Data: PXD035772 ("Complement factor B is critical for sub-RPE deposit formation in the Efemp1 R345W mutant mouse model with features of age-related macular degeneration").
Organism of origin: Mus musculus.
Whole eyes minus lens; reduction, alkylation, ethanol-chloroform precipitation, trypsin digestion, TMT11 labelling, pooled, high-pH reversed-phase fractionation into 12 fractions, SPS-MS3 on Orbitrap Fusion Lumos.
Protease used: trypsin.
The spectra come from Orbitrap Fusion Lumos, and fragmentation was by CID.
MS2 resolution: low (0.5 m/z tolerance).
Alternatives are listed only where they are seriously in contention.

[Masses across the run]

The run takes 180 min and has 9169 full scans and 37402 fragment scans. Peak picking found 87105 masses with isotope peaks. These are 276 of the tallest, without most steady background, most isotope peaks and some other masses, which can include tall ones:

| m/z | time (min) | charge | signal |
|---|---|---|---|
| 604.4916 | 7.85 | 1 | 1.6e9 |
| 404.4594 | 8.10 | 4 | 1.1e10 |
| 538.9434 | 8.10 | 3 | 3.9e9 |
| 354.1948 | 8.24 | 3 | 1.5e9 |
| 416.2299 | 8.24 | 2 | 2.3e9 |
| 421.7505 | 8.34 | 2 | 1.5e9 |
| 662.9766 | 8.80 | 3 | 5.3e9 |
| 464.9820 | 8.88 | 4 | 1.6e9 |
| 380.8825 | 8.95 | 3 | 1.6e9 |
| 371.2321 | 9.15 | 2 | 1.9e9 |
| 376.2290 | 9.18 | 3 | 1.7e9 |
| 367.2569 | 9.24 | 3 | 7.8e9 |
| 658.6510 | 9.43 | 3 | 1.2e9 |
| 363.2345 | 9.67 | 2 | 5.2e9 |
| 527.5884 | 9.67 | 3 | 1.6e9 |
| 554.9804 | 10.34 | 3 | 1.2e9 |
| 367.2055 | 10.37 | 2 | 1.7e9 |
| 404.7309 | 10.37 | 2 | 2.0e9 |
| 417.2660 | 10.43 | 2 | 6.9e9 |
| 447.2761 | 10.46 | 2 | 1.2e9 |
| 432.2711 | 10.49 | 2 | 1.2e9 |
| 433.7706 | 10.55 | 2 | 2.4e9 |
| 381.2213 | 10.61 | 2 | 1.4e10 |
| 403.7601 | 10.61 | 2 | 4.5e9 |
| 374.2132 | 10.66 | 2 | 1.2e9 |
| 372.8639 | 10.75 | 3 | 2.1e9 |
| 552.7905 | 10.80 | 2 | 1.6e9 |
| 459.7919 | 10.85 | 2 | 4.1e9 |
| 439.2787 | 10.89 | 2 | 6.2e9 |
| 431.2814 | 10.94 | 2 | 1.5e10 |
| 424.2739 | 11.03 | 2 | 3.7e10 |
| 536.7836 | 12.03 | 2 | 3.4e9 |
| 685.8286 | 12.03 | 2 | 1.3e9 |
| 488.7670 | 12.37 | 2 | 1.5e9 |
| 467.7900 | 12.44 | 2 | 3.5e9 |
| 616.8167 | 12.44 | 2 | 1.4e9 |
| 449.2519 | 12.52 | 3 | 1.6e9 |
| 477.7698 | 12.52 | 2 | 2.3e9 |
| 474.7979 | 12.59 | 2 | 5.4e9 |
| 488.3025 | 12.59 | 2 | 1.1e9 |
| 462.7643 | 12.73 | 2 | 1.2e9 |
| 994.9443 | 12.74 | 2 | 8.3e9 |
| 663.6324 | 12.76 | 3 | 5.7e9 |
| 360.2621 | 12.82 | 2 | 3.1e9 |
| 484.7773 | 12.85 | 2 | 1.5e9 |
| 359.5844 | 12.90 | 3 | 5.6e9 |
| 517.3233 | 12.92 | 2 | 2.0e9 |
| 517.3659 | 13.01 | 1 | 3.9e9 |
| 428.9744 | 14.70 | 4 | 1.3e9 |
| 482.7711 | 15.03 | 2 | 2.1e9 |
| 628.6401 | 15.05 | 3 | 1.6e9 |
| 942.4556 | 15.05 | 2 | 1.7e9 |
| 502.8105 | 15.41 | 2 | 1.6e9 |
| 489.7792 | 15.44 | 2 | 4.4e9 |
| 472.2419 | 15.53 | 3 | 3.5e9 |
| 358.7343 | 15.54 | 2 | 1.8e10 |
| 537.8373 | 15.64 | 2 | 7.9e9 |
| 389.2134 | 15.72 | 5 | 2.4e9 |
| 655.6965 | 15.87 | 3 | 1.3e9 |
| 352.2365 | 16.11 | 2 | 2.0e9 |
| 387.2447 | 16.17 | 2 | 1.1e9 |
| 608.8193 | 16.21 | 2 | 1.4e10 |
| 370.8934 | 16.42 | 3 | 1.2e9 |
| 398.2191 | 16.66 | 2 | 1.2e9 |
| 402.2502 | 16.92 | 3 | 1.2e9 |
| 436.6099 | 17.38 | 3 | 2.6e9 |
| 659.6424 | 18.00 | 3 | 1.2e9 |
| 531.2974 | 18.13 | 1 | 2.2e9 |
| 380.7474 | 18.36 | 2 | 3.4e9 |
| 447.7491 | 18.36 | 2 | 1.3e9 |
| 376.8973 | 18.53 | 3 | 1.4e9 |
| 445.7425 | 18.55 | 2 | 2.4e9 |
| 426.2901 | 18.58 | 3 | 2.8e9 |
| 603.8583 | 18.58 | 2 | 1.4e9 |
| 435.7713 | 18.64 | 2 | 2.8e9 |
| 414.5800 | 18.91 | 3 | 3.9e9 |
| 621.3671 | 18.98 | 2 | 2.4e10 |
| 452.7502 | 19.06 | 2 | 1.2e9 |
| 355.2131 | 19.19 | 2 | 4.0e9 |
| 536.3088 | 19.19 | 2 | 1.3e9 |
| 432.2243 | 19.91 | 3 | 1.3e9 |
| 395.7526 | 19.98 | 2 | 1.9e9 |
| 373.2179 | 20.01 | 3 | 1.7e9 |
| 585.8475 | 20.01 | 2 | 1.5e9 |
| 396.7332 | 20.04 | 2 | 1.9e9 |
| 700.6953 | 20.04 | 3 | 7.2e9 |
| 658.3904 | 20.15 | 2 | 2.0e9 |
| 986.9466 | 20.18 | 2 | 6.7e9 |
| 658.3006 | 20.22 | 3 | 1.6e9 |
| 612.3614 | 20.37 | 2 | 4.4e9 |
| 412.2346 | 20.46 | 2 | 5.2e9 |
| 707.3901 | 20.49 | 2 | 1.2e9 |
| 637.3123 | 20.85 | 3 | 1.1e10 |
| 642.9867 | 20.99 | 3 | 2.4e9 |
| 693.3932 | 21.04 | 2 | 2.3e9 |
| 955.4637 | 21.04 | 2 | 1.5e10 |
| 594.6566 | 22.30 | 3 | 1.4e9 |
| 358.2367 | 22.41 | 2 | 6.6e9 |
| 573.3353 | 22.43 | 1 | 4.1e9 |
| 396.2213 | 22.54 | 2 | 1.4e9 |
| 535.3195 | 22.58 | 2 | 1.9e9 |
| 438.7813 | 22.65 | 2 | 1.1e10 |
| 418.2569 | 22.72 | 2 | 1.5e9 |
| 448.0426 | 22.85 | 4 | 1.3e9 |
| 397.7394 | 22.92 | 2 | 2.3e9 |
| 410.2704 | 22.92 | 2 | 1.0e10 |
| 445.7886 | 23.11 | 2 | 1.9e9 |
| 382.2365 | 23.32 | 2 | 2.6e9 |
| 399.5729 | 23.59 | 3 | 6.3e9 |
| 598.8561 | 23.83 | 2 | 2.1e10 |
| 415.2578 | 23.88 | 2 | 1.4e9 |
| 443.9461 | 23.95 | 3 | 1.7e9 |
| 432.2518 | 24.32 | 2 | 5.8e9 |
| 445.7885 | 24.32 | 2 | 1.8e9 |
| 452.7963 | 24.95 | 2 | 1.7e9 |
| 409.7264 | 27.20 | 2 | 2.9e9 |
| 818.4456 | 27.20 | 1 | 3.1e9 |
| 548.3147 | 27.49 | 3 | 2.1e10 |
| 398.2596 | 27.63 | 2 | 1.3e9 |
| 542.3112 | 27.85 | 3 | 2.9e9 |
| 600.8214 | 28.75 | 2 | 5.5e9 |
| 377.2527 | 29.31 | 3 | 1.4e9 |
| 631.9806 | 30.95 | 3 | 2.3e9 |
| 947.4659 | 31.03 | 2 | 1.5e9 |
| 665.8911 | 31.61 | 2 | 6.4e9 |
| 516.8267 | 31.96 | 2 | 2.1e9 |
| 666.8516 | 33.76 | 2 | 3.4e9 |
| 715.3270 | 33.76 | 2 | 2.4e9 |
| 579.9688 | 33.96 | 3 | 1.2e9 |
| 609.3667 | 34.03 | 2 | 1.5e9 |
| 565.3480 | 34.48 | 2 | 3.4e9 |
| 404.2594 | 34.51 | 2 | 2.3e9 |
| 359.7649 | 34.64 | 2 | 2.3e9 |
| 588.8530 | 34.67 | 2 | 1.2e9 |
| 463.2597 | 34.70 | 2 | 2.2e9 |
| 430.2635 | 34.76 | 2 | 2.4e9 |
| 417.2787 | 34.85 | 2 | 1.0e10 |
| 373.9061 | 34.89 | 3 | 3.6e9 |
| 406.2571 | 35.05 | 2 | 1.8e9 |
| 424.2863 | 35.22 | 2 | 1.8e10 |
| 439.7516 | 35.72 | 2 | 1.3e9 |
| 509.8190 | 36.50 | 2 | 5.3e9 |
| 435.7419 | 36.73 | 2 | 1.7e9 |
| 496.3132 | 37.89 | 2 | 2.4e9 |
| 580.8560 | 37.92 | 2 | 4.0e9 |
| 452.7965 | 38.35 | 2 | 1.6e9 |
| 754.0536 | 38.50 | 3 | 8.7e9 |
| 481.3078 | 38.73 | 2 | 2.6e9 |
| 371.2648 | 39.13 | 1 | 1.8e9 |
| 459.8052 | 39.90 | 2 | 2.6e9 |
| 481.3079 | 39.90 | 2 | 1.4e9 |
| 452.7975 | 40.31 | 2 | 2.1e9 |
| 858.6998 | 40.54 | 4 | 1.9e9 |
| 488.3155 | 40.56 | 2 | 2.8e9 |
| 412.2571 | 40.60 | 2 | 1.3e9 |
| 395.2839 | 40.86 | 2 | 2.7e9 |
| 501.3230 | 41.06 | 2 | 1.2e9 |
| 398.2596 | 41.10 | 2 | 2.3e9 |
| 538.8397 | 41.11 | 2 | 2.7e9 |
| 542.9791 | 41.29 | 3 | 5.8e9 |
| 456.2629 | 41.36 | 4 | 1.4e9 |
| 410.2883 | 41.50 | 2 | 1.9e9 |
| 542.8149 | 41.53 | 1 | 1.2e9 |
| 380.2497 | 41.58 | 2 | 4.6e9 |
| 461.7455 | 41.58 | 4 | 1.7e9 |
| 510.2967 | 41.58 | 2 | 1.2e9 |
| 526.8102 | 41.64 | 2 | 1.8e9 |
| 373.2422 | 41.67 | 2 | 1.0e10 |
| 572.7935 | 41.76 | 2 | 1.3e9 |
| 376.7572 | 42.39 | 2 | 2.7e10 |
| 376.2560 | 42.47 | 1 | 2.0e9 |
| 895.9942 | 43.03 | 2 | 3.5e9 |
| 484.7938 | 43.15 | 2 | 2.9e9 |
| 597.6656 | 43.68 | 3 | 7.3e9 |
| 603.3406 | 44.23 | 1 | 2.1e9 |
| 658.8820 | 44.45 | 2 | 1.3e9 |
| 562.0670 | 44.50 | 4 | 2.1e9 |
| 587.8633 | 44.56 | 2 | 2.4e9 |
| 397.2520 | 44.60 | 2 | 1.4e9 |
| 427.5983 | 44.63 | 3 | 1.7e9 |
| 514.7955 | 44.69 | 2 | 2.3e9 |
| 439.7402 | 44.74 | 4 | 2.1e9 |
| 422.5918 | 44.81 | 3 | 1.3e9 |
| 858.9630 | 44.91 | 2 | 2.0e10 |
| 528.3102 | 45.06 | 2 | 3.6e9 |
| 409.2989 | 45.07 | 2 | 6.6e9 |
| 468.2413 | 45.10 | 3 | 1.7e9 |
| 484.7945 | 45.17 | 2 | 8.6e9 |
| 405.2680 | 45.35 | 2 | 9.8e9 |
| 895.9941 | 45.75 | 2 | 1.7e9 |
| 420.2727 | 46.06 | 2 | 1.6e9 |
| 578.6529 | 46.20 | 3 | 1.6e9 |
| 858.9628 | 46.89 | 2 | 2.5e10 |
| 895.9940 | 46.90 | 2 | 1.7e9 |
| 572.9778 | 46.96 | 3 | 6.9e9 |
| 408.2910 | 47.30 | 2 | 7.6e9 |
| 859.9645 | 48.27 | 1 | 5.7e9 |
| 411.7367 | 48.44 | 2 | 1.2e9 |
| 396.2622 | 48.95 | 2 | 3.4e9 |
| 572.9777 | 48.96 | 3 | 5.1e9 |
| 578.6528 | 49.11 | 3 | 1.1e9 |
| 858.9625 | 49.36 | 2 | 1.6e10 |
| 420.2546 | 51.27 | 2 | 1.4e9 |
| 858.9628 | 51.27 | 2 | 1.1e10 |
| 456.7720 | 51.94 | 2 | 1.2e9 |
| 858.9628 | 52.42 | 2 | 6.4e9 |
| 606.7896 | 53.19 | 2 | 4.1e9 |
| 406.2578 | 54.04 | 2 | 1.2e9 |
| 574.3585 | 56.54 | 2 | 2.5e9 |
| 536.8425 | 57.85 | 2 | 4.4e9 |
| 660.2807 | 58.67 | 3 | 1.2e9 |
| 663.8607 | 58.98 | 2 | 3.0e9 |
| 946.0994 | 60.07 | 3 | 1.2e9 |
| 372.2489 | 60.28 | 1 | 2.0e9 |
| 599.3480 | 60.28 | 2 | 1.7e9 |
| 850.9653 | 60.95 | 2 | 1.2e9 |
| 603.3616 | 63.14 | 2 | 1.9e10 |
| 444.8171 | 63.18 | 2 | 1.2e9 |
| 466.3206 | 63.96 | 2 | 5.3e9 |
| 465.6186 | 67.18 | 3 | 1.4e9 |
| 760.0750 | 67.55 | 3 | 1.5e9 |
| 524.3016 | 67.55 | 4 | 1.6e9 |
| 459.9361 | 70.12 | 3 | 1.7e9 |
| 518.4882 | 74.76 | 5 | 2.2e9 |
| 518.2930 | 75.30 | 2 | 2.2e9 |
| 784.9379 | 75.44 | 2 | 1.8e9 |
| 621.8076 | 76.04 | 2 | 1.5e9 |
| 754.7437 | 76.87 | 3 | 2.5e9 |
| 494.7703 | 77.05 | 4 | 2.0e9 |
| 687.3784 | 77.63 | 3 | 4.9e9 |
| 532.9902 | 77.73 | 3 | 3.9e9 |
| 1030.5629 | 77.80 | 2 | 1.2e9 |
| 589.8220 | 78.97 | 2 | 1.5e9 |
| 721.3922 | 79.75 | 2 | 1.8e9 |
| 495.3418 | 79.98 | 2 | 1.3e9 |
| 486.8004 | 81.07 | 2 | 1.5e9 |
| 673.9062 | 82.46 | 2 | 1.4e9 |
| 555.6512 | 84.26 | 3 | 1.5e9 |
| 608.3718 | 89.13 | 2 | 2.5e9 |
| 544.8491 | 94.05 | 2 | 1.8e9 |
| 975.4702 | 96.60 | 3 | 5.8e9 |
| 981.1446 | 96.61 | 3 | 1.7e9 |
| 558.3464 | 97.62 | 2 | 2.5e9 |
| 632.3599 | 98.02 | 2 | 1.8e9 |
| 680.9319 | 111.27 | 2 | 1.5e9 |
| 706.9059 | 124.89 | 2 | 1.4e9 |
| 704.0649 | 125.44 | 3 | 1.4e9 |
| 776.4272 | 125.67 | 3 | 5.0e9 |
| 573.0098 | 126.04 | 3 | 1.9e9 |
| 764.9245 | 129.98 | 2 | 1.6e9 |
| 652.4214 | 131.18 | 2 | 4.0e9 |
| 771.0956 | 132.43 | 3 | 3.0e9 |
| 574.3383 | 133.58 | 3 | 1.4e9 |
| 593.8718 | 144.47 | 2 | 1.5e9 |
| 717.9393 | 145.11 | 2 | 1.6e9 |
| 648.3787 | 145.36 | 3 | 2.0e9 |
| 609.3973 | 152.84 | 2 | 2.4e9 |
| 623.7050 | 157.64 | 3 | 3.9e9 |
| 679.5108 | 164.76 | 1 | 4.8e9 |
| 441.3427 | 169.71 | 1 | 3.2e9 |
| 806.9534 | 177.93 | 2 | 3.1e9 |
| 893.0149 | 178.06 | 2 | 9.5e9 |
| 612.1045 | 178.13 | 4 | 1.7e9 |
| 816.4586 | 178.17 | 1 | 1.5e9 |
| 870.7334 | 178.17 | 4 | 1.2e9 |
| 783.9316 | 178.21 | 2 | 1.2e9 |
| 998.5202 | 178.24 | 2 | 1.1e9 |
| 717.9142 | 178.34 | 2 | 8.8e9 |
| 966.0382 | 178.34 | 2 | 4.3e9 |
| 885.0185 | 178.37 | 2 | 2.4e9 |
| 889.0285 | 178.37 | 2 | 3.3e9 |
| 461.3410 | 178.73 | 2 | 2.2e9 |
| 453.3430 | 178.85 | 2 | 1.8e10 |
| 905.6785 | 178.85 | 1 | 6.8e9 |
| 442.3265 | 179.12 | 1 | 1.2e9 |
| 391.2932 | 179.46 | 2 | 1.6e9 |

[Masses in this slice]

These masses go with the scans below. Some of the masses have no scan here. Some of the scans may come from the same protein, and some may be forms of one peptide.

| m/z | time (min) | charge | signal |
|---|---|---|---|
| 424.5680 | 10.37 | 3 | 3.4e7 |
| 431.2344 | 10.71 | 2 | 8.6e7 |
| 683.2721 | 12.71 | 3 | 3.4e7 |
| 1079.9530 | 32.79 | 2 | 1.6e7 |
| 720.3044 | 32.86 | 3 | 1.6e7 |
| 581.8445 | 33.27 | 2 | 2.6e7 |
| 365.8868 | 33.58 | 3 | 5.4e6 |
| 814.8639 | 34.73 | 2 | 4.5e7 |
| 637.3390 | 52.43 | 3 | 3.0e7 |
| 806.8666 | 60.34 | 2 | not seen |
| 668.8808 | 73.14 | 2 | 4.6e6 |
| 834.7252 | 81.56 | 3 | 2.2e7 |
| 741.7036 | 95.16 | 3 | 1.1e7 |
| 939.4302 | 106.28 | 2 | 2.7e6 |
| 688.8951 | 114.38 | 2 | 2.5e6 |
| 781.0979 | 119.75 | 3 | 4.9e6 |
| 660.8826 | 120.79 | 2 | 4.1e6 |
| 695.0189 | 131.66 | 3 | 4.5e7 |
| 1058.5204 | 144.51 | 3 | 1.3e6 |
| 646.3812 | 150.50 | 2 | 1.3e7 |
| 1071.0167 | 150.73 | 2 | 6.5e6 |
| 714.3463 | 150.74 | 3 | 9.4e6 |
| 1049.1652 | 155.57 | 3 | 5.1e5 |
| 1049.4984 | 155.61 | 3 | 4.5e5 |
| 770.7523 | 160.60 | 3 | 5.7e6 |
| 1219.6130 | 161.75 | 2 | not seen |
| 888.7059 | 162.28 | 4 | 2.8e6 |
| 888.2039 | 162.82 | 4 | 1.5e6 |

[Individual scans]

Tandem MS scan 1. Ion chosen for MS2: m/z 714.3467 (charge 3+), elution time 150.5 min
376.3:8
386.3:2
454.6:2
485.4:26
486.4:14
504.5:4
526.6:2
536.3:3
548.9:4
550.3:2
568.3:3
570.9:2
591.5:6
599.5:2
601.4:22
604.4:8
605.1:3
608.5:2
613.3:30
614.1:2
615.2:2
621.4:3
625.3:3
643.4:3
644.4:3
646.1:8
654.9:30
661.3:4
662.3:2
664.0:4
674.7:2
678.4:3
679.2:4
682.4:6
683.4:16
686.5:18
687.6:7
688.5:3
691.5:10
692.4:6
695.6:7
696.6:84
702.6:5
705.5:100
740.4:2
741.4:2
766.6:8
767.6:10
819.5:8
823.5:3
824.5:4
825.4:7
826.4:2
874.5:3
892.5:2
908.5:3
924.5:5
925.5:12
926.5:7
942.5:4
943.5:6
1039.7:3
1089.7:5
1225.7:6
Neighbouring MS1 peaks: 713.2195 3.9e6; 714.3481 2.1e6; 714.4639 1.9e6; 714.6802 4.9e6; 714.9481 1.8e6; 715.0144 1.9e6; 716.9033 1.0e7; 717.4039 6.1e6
Fragment annotation:
y1: 376.3
y2: 504.5
y3: 591.5
y8 2+: 608.5
b8 2+: 625.3
b5: 825.4
b5 M+1: 826.4
y6: 892.5
b6-H2O: 908.5
b7: 1089.7
Leading candidate: (+229.16)-DYFGLTYC(+57.02)DADSQK(+229.16) (prob. 90%)
Protein: Erythrocyte membrane protein band 4.1 like 1 (Epb41l1, E9PV14)

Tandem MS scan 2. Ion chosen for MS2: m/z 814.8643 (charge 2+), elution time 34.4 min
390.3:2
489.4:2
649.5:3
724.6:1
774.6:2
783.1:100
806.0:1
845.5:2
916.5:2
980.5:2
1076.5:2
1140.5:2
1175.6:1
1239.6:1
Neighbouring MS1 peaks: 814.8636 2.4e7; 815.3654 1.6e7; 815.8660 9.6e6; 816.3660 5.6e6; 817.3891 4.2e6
Fragment annotation:
b1: 390.3
b2: 489.4
b3: 649.5
b5: 845.5
y8: 980.5
y9: 1140.5
y10: 1239.6
Leading candidate: (+229.16)-C(+57.02)VC(+57.02)PVSNTM(+15.99)C(+57.02)R (prob. 90%)
Protein: EGF-containing fibulin-like extracellular matrix protein 1 (Efemp1, Q8BPB5)

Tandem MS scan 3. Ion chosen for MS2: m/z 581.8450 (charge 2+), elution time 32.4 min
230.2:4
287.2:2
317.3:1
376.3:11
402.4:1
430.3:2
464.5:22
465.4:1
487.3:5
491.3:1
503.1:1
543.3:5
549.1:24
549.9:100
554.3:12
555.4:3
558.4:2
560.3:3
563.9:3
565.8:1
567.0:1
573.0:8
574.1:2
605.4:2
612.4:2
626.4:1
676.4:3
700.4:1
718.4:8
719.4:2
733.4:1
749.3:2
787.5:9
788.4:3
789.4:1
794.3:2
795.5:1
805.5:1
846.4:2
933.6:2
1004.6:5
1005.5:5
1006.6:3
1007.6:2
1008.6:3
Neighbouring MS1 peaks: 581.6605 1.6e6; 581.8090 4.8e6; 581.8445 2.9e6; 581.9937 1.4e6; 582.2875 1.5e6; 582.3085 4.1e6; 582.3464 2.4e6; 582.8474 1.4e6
Fragment annotation:
y1: 376.3
b2: 430.3
b3: 487.3
y3-NH3: 560.3
precursor-H2O 2+: 573.0
y4: 676.4
b5: 700.4
b6: 787.5
b6 M+1: 788.4
Leading candidate: (+229.16)-AEGVNSK(+229.16) (prob. 85%); else other (prob. 15%)
Protein: Translation initiation factor eIF2B subunit epsilon (Eif2b5, Q8CHW4)

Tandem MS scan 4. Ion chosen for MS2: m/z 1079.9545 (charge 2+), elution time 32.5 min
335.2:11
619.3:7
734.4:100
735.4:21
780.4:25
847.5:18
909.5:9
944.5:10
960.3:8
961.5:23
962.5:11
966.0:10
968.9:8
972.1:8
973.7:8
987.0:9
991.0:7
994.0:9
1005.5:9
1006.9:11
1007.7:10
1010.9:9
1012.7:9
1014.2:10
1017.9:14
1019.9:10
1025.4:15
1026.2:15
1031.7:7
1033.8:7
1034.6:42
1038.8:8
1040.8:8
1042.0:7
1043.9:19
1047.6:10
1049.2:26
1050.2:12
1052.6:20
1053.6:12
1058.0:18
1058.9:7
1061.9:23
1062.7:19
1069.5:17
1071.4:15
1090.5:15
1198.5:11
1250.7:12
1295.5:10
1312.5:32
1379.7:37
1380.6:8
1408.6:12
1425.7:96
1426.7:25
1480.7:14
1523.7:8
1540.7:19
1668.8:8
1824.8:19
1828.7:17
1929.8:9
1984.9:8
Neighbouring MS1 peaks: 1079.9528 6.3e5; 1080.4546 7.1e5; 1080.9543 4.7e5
Fragment annotation:
y2: 335.2
b3: 619.3
b4: 734.4
b4 M+1: 735.4
y6: 780.4
b5: 847.5
y7: 909.5
b6-NH3: 944.5
b6: 961.5
b6 M+1: 962.5
y8: 1069.5
b7: 1090.5
y9: 1198.5
b8: 1250.7
y10-NH3: 1295.5
y10: 1312.5
b9: 1379.7
b9 M+1: 1380.6
y11-NH3: 1408.6
y11: 1425.7
y11 M+1: 1426.7
b10: 1480.7
y12-NH3: 1523.7
y12: 1540.7
y13: 1668.8
b13: 1824.8
y14: 1828.7
b14: 1984.9
Leading candidate: (+229.16)-TC(+57.02)QDINEC(+57.02)ETTNEC(+57.02)R (prob. 99%)
Protein: EGF-containing fibulin-like extracellular matrix protein 1 (Efemp1, Q8BPB5)

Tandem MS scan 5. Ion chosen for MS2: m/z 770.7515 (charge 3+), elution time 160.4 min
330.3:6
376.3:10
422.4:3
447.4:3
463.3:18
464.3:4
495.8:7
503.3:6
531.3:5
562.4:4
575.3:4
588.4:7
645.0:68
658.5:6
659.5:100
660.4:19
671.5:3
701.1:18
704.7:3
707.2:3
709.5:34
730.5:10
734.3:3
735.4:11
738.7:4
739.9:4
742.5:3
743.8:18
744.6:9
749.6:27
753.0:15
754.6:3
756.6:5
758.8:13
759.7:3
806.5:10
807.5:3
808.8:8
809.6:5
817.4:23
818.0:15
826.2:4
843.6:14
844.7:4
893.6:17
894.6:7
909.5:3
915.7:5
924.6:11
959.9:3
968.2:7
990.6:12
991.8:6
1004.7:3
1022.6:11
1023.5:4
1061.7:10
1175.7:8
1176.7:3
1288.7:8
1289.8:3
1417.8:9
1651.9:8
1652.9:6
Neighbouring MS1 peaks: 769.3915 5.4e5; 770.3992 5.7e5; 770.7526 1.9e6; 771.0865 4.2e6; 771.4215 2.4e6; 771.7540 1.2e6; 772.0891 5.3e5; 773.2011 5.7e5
Fragment annotation:
y4 2+: 330.3
y1: 376.3
y6 2+: 447.4
y2: 463.3
y2 M+1: 464.3
b3: 503.3
b8 2+: 531.3
y3: 562.4
b9 2+: 588.4
b10 2+: 645.0
y4: 659.5
y4 M+1: 660.4
b11 2+: 709.5
b5: 730.5
y11 2+: 734.3
b12 2+: 753.0
y5: 806.5
y5 M+1: 807.5
b13-H2O 2+: 817.4
b6: 843.6
b6 M+1: 844.7
y6: 893.6
y6 M+1: 894.6
b15-H2O 2+: 915.7
b15 2+: 924.6
b16 2+: 968.2
b7: 990.6
b7 M+1: 991.8
y7-H2O: 1004.7
y7: 1022.6
y7 M+1: 1023.5
b8: 1061.7
b9: 1175.7
b9 M+1: 1176.7
b10: 1288.7
b10 M+1: 1289.8
b11: 1417.8
b13: 1651.9
b13 M+1: 1652.9
Leading candidate: (+229.16)-SSVNLLM(+15.99)ANLESM(+15.99)PVSK(+229.16) (prob. 99%)
Protein: Calcium-dependent secretion activator 1 (Cadps, Q80TJ1)

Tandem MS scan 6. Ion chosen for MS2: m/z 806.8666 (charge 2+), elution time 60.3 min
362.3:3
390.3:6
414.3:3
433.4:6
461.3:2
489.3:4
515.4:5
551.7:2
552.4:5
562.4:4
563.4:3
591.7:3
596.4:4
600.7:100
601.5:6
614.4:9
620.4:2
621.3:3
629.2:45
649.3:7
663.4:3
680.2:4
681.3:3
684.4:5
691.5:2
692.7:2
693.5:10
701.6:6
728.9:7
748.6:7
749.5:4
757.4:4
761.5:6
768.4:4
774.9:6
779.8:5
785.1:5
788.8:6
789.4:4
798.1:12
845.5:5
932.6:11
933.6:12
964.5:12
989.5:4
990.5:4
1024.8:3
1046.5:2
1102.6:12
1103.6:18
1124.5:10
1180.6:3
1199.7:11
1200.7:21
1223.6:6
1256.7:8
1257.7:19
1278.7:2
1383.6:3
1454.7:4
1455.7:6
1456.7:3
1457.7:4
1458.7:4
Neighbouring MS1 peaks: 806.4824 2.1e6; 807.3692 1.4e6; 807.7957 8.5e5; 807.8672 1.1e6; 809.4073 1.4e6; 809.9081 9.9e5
Compared with scan 2, this peptide measures about 16.00 Da lighter. Recurring here: that scan's b1, b2, b3 and b5. Moved by the same mass: scan 2's y8 to 964.5, y9 to 1124.5, y10 to 1223.6.
Fragment annotation:
a1: 362.3
b1: 390.3
a2: 461.3
b2: 489.3
a3: 621.3
b3: 649.3
y5-H2O: 663.4
y6: 768.4
precursor-H2O 2+: 798.1
b5: 845.5
b6: 932.6
y8: 964.5
b7: 1046.5
y9: 1124.5
y10: 1223.6
b9: 1278.7
Leading candidate: (+229.16)-C(+57.02)VC(+57.02)PVSNTMC(+57.02)R (prob. 90%)
Protein: EGF-containing fibulin-like extracellular matrix protein 1 (Efemp1, Q8BPB5)

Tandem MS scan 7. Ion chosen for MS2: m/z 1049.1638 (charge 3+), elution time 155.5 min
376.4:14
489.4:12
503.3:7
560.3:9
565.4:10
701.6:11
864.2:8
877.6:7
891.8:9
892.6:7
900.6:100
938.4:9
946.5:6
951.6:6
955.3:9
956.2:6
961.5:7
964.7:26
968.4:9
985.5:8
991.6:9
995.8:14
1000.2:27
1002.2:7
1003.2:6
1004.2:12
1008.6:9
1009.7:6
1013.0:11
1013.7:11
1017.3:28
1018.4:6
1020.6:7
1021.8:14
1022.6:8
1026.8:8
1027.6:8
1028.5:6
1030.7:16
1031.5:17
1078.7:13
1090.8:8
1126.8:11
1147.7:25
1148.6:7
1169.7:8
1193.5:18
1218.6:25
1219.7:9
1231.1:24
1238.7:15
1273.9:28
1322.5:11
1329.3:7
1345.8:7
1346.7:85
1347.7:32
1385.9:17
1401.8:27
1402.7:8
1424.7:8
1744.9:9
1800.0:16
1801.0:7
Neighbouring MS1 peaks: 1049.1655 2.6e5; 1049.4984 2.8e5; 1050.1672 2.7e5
Fragment annotation:
y1: 376.4
y2: 489.4
b2: 503.3
b3: 560.3
y9 2+: 701.6
b15-H2O 2+: 864.2
y5: 877.6
y13-H2O 2+: 891.8
y13 2+: 900.6
b7: 961.5
y14 2+: 964.7
y6: 991.6
y15 2+: 1000.2
a8: 1020.6
y7: 1078.7
b9: 1147.7
b9 M+1: 1148.6
b10: 1218.6
b10 M+1: 1219.7
y8: 1238.7
y22 2+: 1322.5
b22 2+: 1329.3
b11: 1346.7
b11 M+1: 1347.7
b23 2+: 1385.9
y9: 1401.8
y9 M+1: 1402.7
b15: 1744.9
y13: 1800.0
y13 M+1: 1801.0
Leading candidate: (+229.16)-C(+57.02)IGPGC(+57.02)SSVAQPDSVYC(+57.02)SNDC(+57.02)ILK(+229.16) (prob. 99%)
Protein: Death-inducer obliterator 1 (Dido1, Q8C9B9)

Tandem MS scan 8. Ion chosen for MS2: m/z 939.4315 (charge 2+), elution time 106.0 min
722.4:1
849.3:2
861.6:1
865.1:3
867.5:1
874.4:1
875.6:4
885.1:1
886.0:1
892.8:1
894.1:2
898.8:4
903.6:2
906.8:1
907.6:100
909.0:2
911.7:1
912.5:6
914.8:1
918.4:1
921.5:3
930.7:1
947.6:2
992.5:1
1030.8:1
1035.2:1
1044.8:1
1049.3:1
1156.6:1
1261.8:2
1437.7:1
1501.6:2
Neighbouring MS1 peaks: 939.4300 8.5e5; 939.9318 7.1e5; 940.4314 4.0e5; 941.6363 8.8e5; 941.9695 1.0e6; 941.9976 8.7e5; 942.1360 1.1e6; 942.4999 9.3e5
Fragment annotation: -
Leading candidate: (+229.16)-FSC(+57.02)M(+15.99)C(+57.02)PQGYEVVR (prob. 90%)
Protein: EGF-containing fibulin-like extracellular matrix protein 1 (Efemp1, Q8BPB5)

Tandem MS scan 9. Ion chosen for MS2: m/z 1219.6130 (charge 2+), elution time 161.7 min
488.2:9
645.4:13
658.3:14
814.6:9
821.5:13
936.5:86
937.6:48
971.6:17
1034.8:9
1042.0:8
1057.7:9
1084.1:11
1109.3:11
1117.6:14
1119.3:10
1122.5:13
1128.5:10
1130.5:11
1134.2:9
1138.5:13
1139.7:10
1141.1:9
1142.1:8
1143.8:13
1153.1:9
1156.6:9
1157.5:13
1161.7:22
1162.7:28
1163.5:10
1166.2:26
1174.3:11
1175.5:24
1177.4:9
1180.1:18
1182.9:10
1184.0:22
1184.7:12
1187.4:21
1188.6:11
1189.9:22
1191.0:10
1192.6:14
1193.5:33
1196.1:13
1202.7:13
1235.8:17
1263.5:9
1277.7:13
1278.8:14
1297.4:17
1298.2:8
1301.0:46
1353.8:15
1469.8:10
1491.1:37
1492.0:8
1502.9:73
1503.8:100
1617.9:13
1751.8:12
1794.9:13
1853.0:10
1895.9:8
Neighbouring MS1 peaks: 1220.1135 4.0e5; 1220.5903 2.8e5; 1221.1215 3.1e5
Fragment annotation:
b2: 488.2
b4: 658.3
b5: 821.5
b6: 936.5
b6 M+1: 937.6
y8-H2O: 1143.8
y8: 1161.7
b8: 1162.7
b9: 1277.7
y11: 1502.9
y12: 1617.9
Leading candidate: (+229.16)-EEVAYDPEDETILEEAK(+229.16) (prob. 90%)
Protein: Death-inducer obliterator 1 (Dido1, Q8C9B9)

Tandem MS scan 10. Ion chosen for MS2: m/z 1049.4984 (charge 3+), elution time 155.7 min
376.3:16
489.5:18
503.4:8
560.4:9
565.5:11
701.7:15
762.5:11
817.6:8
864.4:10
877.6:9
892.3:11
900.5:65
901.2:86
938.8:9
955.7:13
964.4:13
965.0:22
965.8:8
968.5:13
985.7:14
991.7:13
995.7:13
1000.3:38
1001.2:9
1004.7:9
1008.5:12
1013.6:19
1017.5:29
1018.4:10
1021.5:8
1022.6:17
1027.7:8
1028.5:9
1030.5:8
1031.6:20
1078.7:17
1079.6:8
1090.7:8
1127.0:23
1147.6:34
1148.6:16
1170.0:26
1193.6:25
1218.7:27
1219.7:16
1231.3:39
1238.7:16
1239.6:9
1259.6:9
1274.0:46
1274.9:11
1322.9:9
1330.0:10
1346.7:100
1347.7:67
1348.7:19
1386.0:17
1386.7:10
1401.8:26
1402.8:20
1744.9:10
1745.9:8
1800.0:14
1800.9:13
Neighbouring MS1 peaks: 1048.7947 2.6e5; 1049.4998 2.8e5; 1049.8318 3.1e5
Fragment annotation:
y1: 376.3
y2: 489.5
b2: 503.4
b3: 560.4
y9 2+: 701.7
y4: 762.5
y5: 877.6
y13 2+: 900.5
y14-H2O 2+: 955.7
y14 2+: 964.4
y6 or y15-NH3 2+: 991.7
y15 2+: 1000.3
b8-H2O: 1030.5
y7: 1078.7
y7 M+1: 1079.6
b9: 1147.6
b9 M+1: 1148.6
b10: 1218.7
b10 M+1: 1219.7
y8: 1238.7
y8 M+1: 1239.6
b11: 1346.7
b11 M+1: 1347.7
b23 2+: 1386.0
y9: 1401.8
y9 M+1: 1402.8
b15: 1744.9
b15 M+1: 1745.9
y13: 1800.0
y13 M+1: 1800.9
Leading candidate: (+229.16)-C(+57.02)IGPGC(+57.02)SSVAQPDSVYC(+57.02)SNDC(+57.02)ILK(+229.16) with an M+1 precursor (prob. 95%)
Protein: Death-inducer obliterator 1 (Dido1, Q8C9B9)

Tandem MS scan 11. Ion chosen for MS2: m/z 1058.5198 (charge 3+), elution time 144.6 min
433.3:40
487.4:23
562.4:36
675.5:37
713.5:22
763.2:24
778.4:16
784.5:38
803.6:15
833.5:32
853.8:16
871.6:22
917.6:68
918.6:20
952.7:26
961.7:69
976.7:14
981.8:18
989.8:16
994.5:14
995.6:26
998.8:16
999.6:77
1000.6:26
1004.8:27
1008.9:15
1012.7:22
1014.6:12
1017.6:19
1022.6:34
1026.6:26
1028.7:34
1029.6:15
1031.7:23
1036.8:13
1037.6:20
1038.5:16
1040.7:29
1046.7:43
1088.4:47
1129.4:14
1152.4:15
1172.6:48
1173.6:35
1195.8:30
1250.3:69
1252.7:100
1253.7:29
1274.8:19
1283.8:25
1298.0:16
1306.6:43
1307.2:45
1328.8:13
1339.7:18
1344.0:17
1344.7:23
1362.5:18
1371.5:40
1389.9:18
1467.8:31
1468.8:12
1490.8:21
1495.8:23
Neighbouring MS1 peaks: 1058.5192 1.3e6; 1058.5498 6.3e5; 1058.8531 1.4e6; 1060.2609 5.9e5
Fragment annotation:
y2: 433.3
b2: 487.4
y3: 562.4
y4: 675.5
b4: 713.5
b5: 784.5
y5: 803.6
b14-H2O 2+: 833.5
b6: 871.6
y6: 917.6
y6 M+1: 918.6
y15 2+: 961.7
b7: 999.6
b7 M+1: 1000.6
y7-H2O or a8: 1028.7
y7: 1046.7
y18 2+: 1088.4
b19 2+: 1129.4
y19 2+: 1152.4
y20 2+: 1195.8
b21 2+: 1250.3
b10: 1252.7
b10 M+1: 1253.7
y9: 1274.8
b22 2+: 1306.6
b11: 1339.7
b23-H2O 2+: 1362.5
b23 2+: 1371.5
y10: 1389.9
b12: 1467.8
b12 M+1: 1468.8
y11: 1490.8
Leading candidate: (+229.16)-QEPEASQGPVSQSETDDIENQLEGK(+229.16) (prob. 99%)
Protein: Death-inducer obliterator 1 (Dido1, Q8C9B9)

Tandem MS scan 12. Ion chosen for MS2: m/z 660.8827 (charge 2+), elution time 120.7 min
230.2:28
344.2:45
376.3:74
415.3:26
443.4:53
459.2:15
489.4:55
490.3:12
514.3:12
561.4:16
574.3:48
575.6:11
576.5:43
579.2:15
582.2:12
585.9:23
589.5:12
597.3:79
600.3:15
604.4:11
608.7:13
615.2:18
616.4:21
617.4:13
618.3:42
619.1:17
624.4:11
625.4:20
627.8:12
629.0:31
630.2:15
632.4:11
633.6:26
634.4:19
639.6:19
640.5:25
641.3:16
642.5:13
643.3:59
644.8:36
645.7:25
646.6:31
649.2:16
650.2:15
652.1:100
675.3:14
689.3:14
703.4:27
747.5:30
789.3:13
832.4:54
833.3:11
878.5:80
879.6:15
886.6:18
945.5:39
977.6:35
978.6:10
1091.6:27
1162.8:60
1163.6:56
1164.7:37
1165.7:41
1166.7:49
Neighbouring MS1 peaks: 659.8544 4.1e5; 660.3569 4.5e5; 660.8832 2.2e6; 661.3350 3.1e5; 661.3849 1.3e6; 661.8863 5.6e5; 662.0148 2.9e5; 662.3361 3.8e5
Fragment annotation:
b1: 344.2
y1: 376.3
a2: 415.3
b2: 443.4
y2: 489.4
y2 M+1: 490.3
b3: 574.3
y3: 618.3
precursor-H2O 2+: 652.1
b4: 703.4
y4: 747.5
b5: 832.4
b5 M+1: 833.3
y5: 878.5
y5 M+1: 879.6
b6: 945.5
y6: 977.6
y6 M+1: 978.6
Leading candidate: (+229.16)-NVMEELK(+229.16) (prob. 99%)
Protein: Ceramide transfer protein (Cert1, Q9EQG9)

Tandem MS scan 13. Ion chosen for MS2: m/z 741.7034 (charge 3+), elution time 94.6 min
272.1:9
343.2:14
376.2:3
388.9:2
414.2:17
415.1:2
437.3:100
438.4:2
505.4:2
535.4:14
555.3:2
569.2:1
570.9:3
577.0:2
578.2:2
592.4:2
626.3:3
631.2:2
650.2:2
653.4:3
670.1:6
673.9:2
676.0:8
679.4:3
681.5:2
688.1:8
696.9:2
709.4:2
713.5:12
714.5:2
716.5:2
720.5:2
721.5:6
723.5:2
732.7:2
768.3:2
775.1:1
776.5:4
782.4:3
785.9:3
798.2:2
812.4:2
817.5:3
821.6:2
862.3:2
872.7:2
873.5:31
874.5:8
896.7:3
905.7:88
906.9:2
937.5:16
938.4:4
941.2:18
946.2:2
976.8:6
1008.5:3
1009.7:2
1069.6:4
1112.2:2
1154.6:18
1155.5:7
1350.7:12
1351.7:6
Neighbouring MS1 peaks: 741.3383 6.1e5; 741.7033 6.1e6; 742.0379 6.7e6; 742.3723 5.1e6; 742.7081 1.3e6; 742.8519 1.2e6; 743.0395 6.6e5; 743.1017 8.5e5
Fragment annotation:
b3: 272.1
b4: 343.2
y1: 376.2
y5 2+: 388.9
b5: 414.2
b5 M+1: 415.1
y6 2+: 437.3
y8 2+: 535.4
y9 2+: 570.9
y3: 592.4
b14 2+: 626.3
b8: 653.4
b15 2+: 676.0
y4: 679.4
y12 2+: 721.5
y5: 776.5
b9: 782.4
y13 2+: 785.9
y6: 873.5
y6 M+1: 874.5
y16-H2O 2+: 896.7
y16 2+: 905.7
y17 2+: 941.2
y18 2+: 976.8
y8: 1069.6
b13: 1154.6
b13 M+1: 1155.5
b15: 1350.7
b15 M+1: 1351.7
Leading candidate: (+42.01)-SAAAAPAAEGEDAPVPPSSEK(+229.16) (prob. 99%)
Protein: Protein DEK (Dek, Q7TNV0)

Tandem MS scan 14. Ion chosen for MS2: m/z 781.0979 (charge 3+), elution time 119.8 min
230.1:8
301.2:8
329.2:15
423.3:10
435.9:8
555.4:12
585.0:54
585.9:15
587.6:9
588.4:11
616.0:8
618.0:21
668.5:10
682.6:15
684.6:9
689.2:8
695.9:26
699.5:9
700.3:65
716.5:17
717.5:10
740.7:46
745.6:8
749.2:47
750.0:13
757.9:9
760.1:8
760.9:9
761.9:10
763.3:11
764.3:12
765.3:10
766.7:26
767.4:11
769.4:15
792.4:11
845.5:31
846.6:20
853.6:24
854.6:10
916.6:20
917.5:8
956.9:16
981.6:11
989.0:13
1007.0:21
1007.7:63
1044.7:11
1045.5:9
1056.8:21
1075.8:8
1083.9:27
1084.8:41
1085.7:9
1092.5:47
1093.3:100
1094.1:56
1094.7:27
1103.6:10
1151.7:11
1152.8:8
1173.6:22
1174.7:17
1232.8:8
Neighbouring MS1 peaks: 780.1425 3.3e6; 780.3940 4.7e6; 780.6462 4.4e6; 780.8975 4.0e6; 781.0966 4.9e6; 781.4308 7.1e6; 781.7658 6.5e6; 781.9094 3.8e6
Fragment annotation:
a1: 301.2
b1: 329.2
y8 2+: 435.9
y5-NH3: 555.4
y11 2+: 585.0
b4: 588.4
b10 2+: 616.0
y6-NH3: 668.5
b5: 716.5
b5 M+1: 717.5
y14 2+: 749.2
b6: 845.5
b6 M+1: 846.6
y8-NH3: 853.6
y8-NH3 M+1: 854.6
b7: 916.6
b7 M+1: 917.5
y9-NH3: 981.6
y19 2+: 1007.0
b8: 1044.7
b8 M+1: 1045.5
y10-NH3: 1094.7
y11-NH3: 1151.7
y11-NH3 M+1: 1152.8
b9: 1173.6
b9 M+1: 1174.7
Leading candidate: (+229.16)-VTGTQEAQEGLQGQLGALRR (prob. 99%)
Protein: Myocilin (Myoc, O70624)

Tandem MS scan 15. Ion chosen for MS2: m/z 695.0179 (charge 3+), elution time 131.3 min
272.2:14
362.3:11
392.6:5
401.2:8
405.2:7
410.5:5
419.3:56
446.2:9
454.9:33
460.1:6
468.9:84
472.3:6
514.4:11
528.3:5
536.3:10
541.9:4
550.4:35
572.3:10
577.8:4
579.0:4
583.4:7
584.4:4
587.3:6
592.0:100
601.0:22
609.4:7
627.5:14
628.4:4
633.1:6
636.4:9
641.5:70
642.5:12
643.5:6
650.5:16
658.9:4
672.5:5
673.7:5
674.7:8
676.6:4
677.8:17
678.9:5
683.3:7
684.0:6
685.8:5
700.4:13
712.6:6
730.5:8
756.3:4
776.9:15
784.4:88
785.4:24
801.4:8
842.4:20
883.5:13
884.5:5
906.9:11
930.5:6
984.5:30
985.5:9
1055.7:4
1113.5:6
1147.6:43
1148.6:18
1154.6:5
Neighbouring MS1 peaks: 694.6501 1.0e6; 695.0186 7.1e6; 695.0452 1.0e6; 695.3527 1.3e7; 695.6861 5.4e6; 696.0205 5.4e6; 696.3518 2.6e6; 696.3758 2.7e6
Fragment annotation:
b4 2+: 362.3
b5 2+: 419.3
b6 2+: 468.9
b2: 472.3
b7 2+: 550.4
y4: 572.3
b8-H2O 2+: 592.0
b8 2+: 601.0
b3: 609.4
b9-H2O 2+: 641.5
b9 2+: 650.5
y6: 784.4
y6 M+1: 785.4
y7: 883.5
y7 M+1: 884.5
y8: 984.5
y8 M+1: 985.5
y9: 1147.6
y9 M+1: 1148.6
Leading candidate: (+229.16)-LEHNNVYTVPDSYFR (prob. 99%)
Protein: Fibromodulin (Fmod, P50608)

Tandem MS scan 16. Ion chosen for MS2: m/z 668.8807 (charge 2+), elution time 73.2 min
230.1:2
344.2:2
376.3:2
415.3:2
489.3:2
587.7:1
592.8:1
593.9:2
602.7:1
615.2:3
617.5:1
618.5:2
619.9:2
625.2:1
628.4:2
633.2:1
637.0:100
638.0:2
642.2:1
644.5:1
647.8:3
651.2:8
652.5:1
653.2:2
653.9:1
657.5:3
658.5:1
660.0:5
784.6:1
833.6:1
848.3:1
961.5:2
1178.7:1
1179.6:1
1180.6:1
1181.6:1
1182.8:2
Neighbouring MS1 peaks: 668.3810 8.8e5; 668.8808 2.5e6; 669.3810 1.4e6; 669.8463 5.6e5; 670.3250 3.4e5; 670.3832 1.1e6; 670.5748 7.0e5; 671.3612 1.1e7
Fragment annotation:
precursor-H2O 2+: 660.0
Leading candidate: (+229.16)-NVM(+15.99)EELK(+229.16) (prob. 90%)
Protein: Ceramide transfer protein (Cert1, Q9EQG9)

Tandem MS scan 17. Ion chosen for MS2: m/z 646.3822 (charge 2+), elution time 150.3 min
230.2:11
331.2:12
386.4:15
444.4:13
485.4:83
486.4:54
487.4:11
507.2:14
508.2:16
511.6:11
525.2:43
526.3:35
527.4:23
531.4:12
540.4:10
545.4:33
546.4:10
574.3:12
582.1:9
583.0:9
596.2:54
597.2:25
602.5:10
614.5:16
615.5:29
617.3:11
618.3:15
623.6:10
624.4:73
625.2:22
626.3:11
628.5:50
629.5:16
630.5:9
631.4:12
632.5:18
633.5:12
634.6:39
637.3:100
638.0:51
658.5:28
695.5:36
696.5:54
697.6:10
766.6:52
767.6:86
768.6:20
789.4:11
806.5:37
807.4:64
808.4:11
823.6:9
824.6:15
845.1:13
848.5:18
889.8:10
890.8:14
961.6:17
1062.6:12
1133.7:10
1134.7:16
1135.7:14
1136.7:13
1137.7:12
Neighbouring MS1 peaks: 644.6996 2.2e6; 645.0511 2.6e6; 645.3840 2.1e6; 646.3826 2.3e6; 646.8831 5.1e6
Fragment annotation:
b1: 331.2
b2: 444.4
b3: 545.4
b3 M+1: 546.4
y5: 634.6
precursor-H2O 2+: 637.3
b4: 658.5
y7: 848.5
y8: 961.6
Leading candidate: (+229.16)-TLTIPFTNR (prob. 95%)
Protein: Myocilin (Myoc, O70624)

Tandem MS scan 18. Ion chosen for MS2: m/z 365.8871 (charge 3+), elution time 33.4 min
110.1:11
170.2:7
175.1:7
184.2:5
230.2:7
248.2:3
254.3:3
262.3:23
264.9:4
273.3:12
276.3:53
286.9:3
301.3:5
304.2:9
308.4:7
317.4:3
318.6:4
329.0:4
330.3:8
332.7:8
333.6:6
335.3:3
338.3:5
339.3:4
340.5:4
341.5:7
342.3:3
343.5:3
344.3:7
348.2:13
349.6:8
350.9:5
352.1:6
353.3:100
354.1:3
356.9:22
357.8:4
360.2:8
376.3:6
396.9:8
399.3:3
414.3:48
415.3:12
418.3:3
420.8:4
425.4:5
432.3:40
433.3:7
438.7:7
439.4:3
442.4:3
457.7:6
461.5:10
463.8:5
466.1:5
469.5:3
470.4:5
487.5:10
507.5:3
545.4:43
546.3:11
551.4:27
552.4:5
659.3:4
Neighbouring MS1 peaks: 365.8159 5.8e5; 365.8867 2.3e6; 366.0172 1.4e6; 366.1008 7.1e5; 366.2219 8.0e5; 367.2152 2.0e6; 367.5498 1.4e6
Fragment annotation:
imm(H): 110.1
y1: 175.1
a1 or y4 2+: 273.3
b3 2+: 276.3
b1: 301.3
y2: 304.2
b2: 414.3
y3: 432.3
y3 M+1: 433.3
b6 2+: 461.5
y4: 545.4
y4 M+1: 546.3
b3: 551.4
b3 M+1: 552.4
Leading candidate: (+229.16)-ALHLQER (prob. 80%); else (+229.16)-ALHIQER (prob. 20%)
These differ only by I and L, which have the same mass.
Protein: X-ray repair cross-complementing protein 5 (Xrcc5, P27641) (or a close relative)

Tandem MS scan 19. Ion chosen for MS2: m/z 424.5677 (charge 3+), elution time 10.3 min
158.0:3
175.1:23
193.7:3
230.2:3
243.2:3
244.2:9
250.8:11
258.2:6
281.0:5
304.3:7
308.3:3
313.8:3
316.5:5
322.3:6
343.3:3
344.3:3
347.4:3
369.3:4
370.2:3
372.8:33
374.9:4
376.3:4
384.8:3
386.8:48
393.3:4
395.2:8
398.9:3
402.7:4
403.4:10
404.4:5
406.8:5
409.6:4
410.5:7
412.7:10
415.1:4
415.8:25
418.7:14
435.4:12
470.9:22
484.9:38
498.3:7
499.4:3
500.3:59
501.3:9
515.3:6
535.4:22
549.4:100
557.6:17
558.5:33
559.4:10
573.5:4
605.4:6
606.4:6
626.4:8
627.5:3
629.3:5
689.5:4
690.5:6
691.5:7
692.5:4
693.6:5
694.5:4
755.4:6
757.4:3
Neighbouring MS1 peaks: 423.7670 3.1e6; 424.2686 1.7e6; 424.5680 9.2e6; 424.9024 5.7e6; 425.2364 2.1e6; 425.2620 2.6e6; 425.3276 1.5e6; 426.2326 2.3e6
Fragment annotation:
y1: 175.1
y4 2+: 250.8
y2: 304.3
b4 2+: 386.8
y3: 403.4
precursor-H2O 3+: 418.7
b5 2+: 435.4
b6 2+: 484.9
y4: 500.3
y4 M+1: 501.3
b2: 515.3
b7 2+: 549.4
b3-NH3: 626.4
b3-NH3 M+1: 627.5
y5: 629.3
y6: 757.4
Leading candidate: (+229.16)-REQEPVER (prob. 99%)
Protein: Death-inducer obliterator 1 (Dido1, Q8C9B9)

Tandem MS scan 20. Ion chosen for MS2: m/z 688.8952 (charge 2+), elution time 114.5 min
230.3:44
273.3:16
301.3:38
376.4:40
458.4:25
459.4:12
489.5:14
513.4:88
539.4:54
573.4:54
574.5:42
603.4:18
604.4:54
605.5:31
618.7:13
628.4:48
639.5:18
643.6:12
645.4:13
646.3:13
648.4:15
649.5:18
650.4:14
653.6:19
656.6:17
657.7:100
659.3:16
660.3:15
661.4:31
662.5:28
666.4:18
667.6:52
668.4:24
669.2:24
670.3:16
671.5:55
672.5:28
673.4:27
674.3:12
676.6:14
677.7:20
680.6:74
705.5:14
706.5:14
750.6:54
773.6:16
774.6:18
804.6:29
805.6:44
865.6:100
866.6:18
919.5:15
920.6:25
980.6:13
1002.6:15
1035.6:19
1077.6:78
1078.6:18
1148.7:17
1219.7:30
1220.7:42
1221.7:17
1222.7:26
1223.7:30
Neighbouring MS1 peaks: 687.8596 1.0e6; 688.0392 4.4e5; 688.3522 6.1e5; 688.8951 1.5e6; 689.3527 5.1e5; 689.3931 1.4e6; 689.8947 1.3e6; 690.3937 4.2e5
Fragment annotation:
y1: 376.4
b2: 458.4
b3: 573.4
y3: 604.4
y4: 705.5
b5: 773.6
y5: 804.6
y6: 919.5
Leading candidate: (+229.16)-IDDVTPMK(+229.16) (prob. 90%)
Protein: Kinase suppressor of Ras 1 (Ksr1, Q61097)

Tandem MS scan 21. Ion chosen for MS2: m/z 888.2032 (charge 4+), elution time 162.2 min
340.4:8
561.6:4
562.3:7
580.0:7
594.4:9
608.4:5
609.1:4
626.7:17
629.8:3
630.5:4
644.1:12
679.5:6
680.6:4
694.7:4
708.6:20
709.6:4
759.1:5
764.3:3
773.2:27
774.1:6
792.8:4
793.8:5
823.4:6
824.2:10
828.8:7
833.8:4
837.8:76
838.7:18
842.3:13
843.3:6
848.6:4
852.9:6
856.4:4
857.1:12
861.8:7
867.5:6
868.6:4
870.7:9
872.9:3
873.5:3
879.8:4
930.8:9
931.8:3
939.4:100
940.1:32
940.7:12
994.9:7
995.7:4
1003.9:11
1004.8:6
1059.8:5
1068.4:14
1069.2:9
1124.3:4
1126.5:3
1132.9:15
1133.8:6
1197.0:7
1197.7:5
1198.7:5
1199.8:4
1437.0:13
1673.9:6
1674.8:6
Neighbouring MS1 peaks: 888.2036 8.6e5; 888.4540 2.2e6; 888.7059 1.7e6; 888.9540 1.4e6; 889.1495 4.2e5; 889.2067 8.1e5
Fragment annotation:
y5 2+: 340.4
b13 2+: 608.4
y17 3+: 626.7
b14 2+: 644.1
y5: 679.5
b15 2+: 708.6
b16 2+ or y21-H2O 3+: 773.2
b17 2+: 837.8
y15 2+: 842.3
y17 2+: 939.4
y18 2+: 1003.9
y19 2+: 1068.4
y20 2+: 1132.9
b13-H2O: 1197.7
b13-H2O M+1: 1198.7
b17: 1673.9
b17 M+1: 1674.8
Leading candidate: (+229.16)-RGGGGSGGGGTQGAEEEPPPPLQAVLVADSFNRR (prob. 90%)
Protein: Translation initiation factor eIF2B subunit epsilon (Eif2b5, Q8CHW4)

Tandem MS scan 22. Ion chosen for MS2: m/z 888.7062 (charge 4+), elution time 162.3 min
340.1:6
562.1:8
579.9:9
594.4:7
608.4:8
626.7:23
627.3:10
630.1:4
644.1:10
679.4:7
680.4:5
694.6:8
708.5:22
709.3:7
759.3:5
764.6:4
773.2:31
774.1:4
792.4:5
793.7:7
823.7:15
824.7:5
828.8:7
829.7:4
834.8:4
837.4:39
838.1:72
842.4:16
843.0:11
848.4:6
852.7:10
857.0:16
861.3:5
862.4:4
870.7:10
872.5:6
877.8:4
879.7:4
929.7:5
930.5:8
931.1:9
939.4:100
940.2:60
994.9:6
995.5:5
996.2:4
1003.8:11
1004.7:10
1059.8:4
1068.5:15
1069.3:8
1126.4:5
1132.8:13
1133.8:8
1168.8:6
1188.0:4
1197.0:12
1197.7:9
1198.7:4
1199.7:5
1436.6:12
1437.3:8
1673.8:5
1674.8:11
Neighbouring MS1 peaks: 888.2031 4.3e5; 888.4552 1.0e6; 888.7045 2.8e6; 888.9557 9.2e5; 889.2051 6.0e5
Fragment annotation:
y5 2+: 340.1
b12 2+: 579.9
b13 2+: 608.4
y17 3+: 626.7
b14 2+: 644.1
y5: 679.4
b15 2+: 708.5
b16 2+: 773.2
y14 2+: 793.7
b17 2+: 837.4
y15 2+: 842.4
y7-NH3: 848.4
b9: 872.5
y17-NH3 2+ or y17-H2O 2+: 930.5
y17 2+: 939.4
y18 2+: 1003.8
y19 2+: 1068.5
y20 2+: 1132.8
y22 2+: 1197.0
b13-H2O: 1197.7
b13-H2O M+1: 1198.7
b29 2+: 1436.6
b17: 1673.8
Leading candidate: (+229.16)-RGGGGSGGGGTQGAEEEPPPPLQAVLVADSFNRR with an M+2 precursor (prob. 80%); else (+229.16)-RGGGGSGGGGTQGAEEEPPPPLQ(+0.98)AVLVADSFNRR with an M+1 precursor (prob. 10%)
Either deamidation, or the instrument picked a heavier isotope.
Protein: Translation initiation factor eIF2B subunit epsilon (Eif2b5, Q8CHW4)

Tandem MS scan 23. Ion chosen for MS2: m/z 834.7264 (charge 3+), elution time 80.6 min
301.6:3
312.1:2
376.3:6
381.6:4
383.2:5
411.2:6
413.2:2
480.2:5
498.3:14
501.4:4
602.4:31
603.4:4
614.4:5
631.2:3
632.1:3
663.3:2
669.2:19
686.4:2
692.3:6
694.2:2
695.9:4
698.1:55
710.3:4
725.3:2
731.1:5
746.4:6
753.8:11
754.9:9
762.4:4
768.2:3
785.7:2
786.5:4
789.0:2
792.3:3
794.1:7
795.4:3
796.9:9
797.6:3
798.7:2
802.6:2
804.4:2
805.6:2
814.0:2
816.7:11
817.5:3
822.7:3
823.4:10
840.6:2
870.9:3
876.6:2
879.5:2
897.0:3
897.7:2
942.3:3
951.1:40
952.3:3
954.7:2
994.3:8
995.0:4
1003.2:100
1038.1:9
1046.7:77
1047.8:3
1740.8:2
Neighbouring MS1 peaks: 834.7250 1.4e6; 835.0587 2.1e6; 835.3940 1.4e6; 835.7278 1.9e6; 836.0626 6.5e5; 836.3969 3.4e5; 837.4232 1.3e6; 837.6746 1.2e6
Fragment annotation:
y17 2+ or b17 2+: 669.2
y18 2+: 698.1
y6: 710.3
a8: 795.4
b8: 823.4
b25 2+: 897.0
y27 2+: 954.7
b11: 994.3
Leading candidate: (+229.16)-NPPGGGGGGGGGGGGGGGGGGGGGGRVHLDA (prob. 30%); else other (prob. 70%)
Protein: Erythrocyte membrane protein band 4.1 like 1 (Epb41l1, E9PV14), if the peptide is right

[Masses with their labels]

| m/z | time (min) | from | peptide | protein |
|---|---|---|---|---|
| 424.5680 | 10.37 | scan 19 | (+229.16)-REQEPVER | Dido1 |
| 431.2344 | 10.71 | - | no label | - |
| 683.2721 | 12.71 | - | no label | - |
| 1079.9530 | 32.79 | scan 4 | (+229.16)-TC(+57.02)QDINEC(+57.02)ETTNEC(+57.02)R | Efemp1 |
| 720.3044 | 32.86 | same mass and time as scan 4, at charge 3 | (+229.16)-TC(+57.02)QDINEC(+57.02)ETTNEC(+57.02)R | Efemp1 |
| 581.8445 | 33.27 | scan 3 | (+229.16)-AEGVNSK(+229.16) | Eif2b5 |
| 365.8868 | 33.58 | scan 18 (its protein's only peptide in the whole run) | (+229.16)-ALHLQER (I or L uncertain) | Xrcc5 (or a close relative) (rests on one peptide) |
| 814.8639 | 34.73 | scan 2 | (+229.16)-C(+57.02)VC(+57.02)PVSNTM(+15.99)C(+57.02)R | Efemp1 |
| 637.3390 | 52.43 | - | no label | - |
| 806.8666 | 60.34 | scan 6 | (+229.16)-C(+57.02)VC(+57.02)PVSNTMC(+57.02)R | Efemp1 |
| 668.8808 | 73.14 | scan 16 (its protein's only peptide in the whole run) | (+229.16)-NVM(+15.99)EELK(+229.16) | Cert1 (rests on one peptide) |
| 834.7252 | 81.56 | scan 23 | (+229.16)-NPPGGGGGGGGGGGGGGGGGGGGGGRVHLDA (only a guess) | Epb41l1, if the peptide is right |
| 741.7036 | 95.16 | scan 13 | (+42.01)-SAAAAPAAEGEDAPVPPSSEK(+229.16) | Dek |
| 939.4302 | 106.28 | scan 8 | (+229.16)-FSC(+57.02)M(+15.99)C(+57.02)PQGYEVVR | Efemp1 |
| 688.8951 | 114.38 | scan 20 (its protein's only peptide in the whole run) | (+229.16)-IDDVTPMK(+229.16) | Ksr1 (rests on one peptide) |
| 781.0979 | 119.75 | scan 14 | (+229.16)-VTGTQEAQEGLQGQLGALRR | Myoc |
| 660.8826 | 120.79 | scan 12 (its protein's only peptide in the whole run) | (+229.16)-NVMEELK(+229.16) | Cert1 (rests on one peptide) |
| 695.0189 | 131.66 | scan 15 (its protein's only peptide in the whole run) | (+229.16)-LEHNNVYTVPDSYFR | Fmod (rests on one peptide) |
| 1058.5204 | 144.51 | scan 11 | (+229.16)-QEPEASQGPVSQSETDDIENQLEGK(+229.16) | Dido1 |
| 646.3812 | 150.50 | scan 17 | (+229.16)-TLTIPFTNR | Myoc |
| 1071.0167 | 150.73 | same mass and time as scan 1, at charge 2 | (+229.16)-DYFGLTYC(+57.02)DADSQK(+229.16) | Epb41l1 |
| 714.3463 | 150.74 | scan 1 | (+229.16)-DYFGLTYC(+57.02)DADSQK(+229.16) | Epb41l1 |
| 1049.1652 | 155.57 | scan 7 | (+229.16)-C(+57.02)IGPGC(+57.02)SSVAQPDSVYC(+57.02)SNDC(+57.02)ILK(+229.16) | Dido1 |
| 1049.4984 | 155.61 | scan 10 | (+229.16)-C(+57.02)IGPGC(+57.02)SSVAQPDSVYC(+57.02)SNDC(+57.02)ILK(+229.16) with an M+1 precursor | Dido1 |
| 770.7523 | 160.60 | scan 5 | (+229.16)-SSVNLLM(+15.99)ANLESM(+15.99)PVSK(+229.16) | Cadps |
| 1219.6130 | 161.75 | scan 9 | (+229.16)-EEVAYDPEDETILEEAK(+229.16) | Dido1 |
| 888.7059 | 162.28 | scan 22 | (+229.16)-RGGGGSGGGGTQGAEEEPPPPLQAVLVADSFNRR with an M+2 precursor (uncertain) | Eif2b5 |
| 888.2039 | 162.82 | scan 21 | (+229.16)-RGGGGSGGGGTQGAEEEPPPPLQAVLVADSFNRR | Eif2b5 |

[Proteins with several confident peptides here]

- Scans 2, 4, 6 and 8: 3 peptides of EGF-containing fibulin-like extracellular matrix protein 1 (Efemp1, Q8BPB5). These scans cover residues 316-328, 331-345 and 377-387 of its 493 residues.
- Scans 3, 21 and 22: 2 peptides of Translation initiation factor eIF2B subunit epsilon (Eif2b5, Q8CHW4). These scans cover residues 18-51 and 495-501 of its 717 residues.
- Scans 7, 9, 10, 11 and 19: 4 peptides of Death-inducer obliterator 1 (Dido1, Q8C9B9). These scans cover residues 169-176, 214-238, 394-417 and 1416-1432 of its 2256 residues.
- Scans 14 and 17: 2 peptides of Myocilin (Myoc, O70624). These scans cover residues 93-112 and 448-456 of its 490 residues.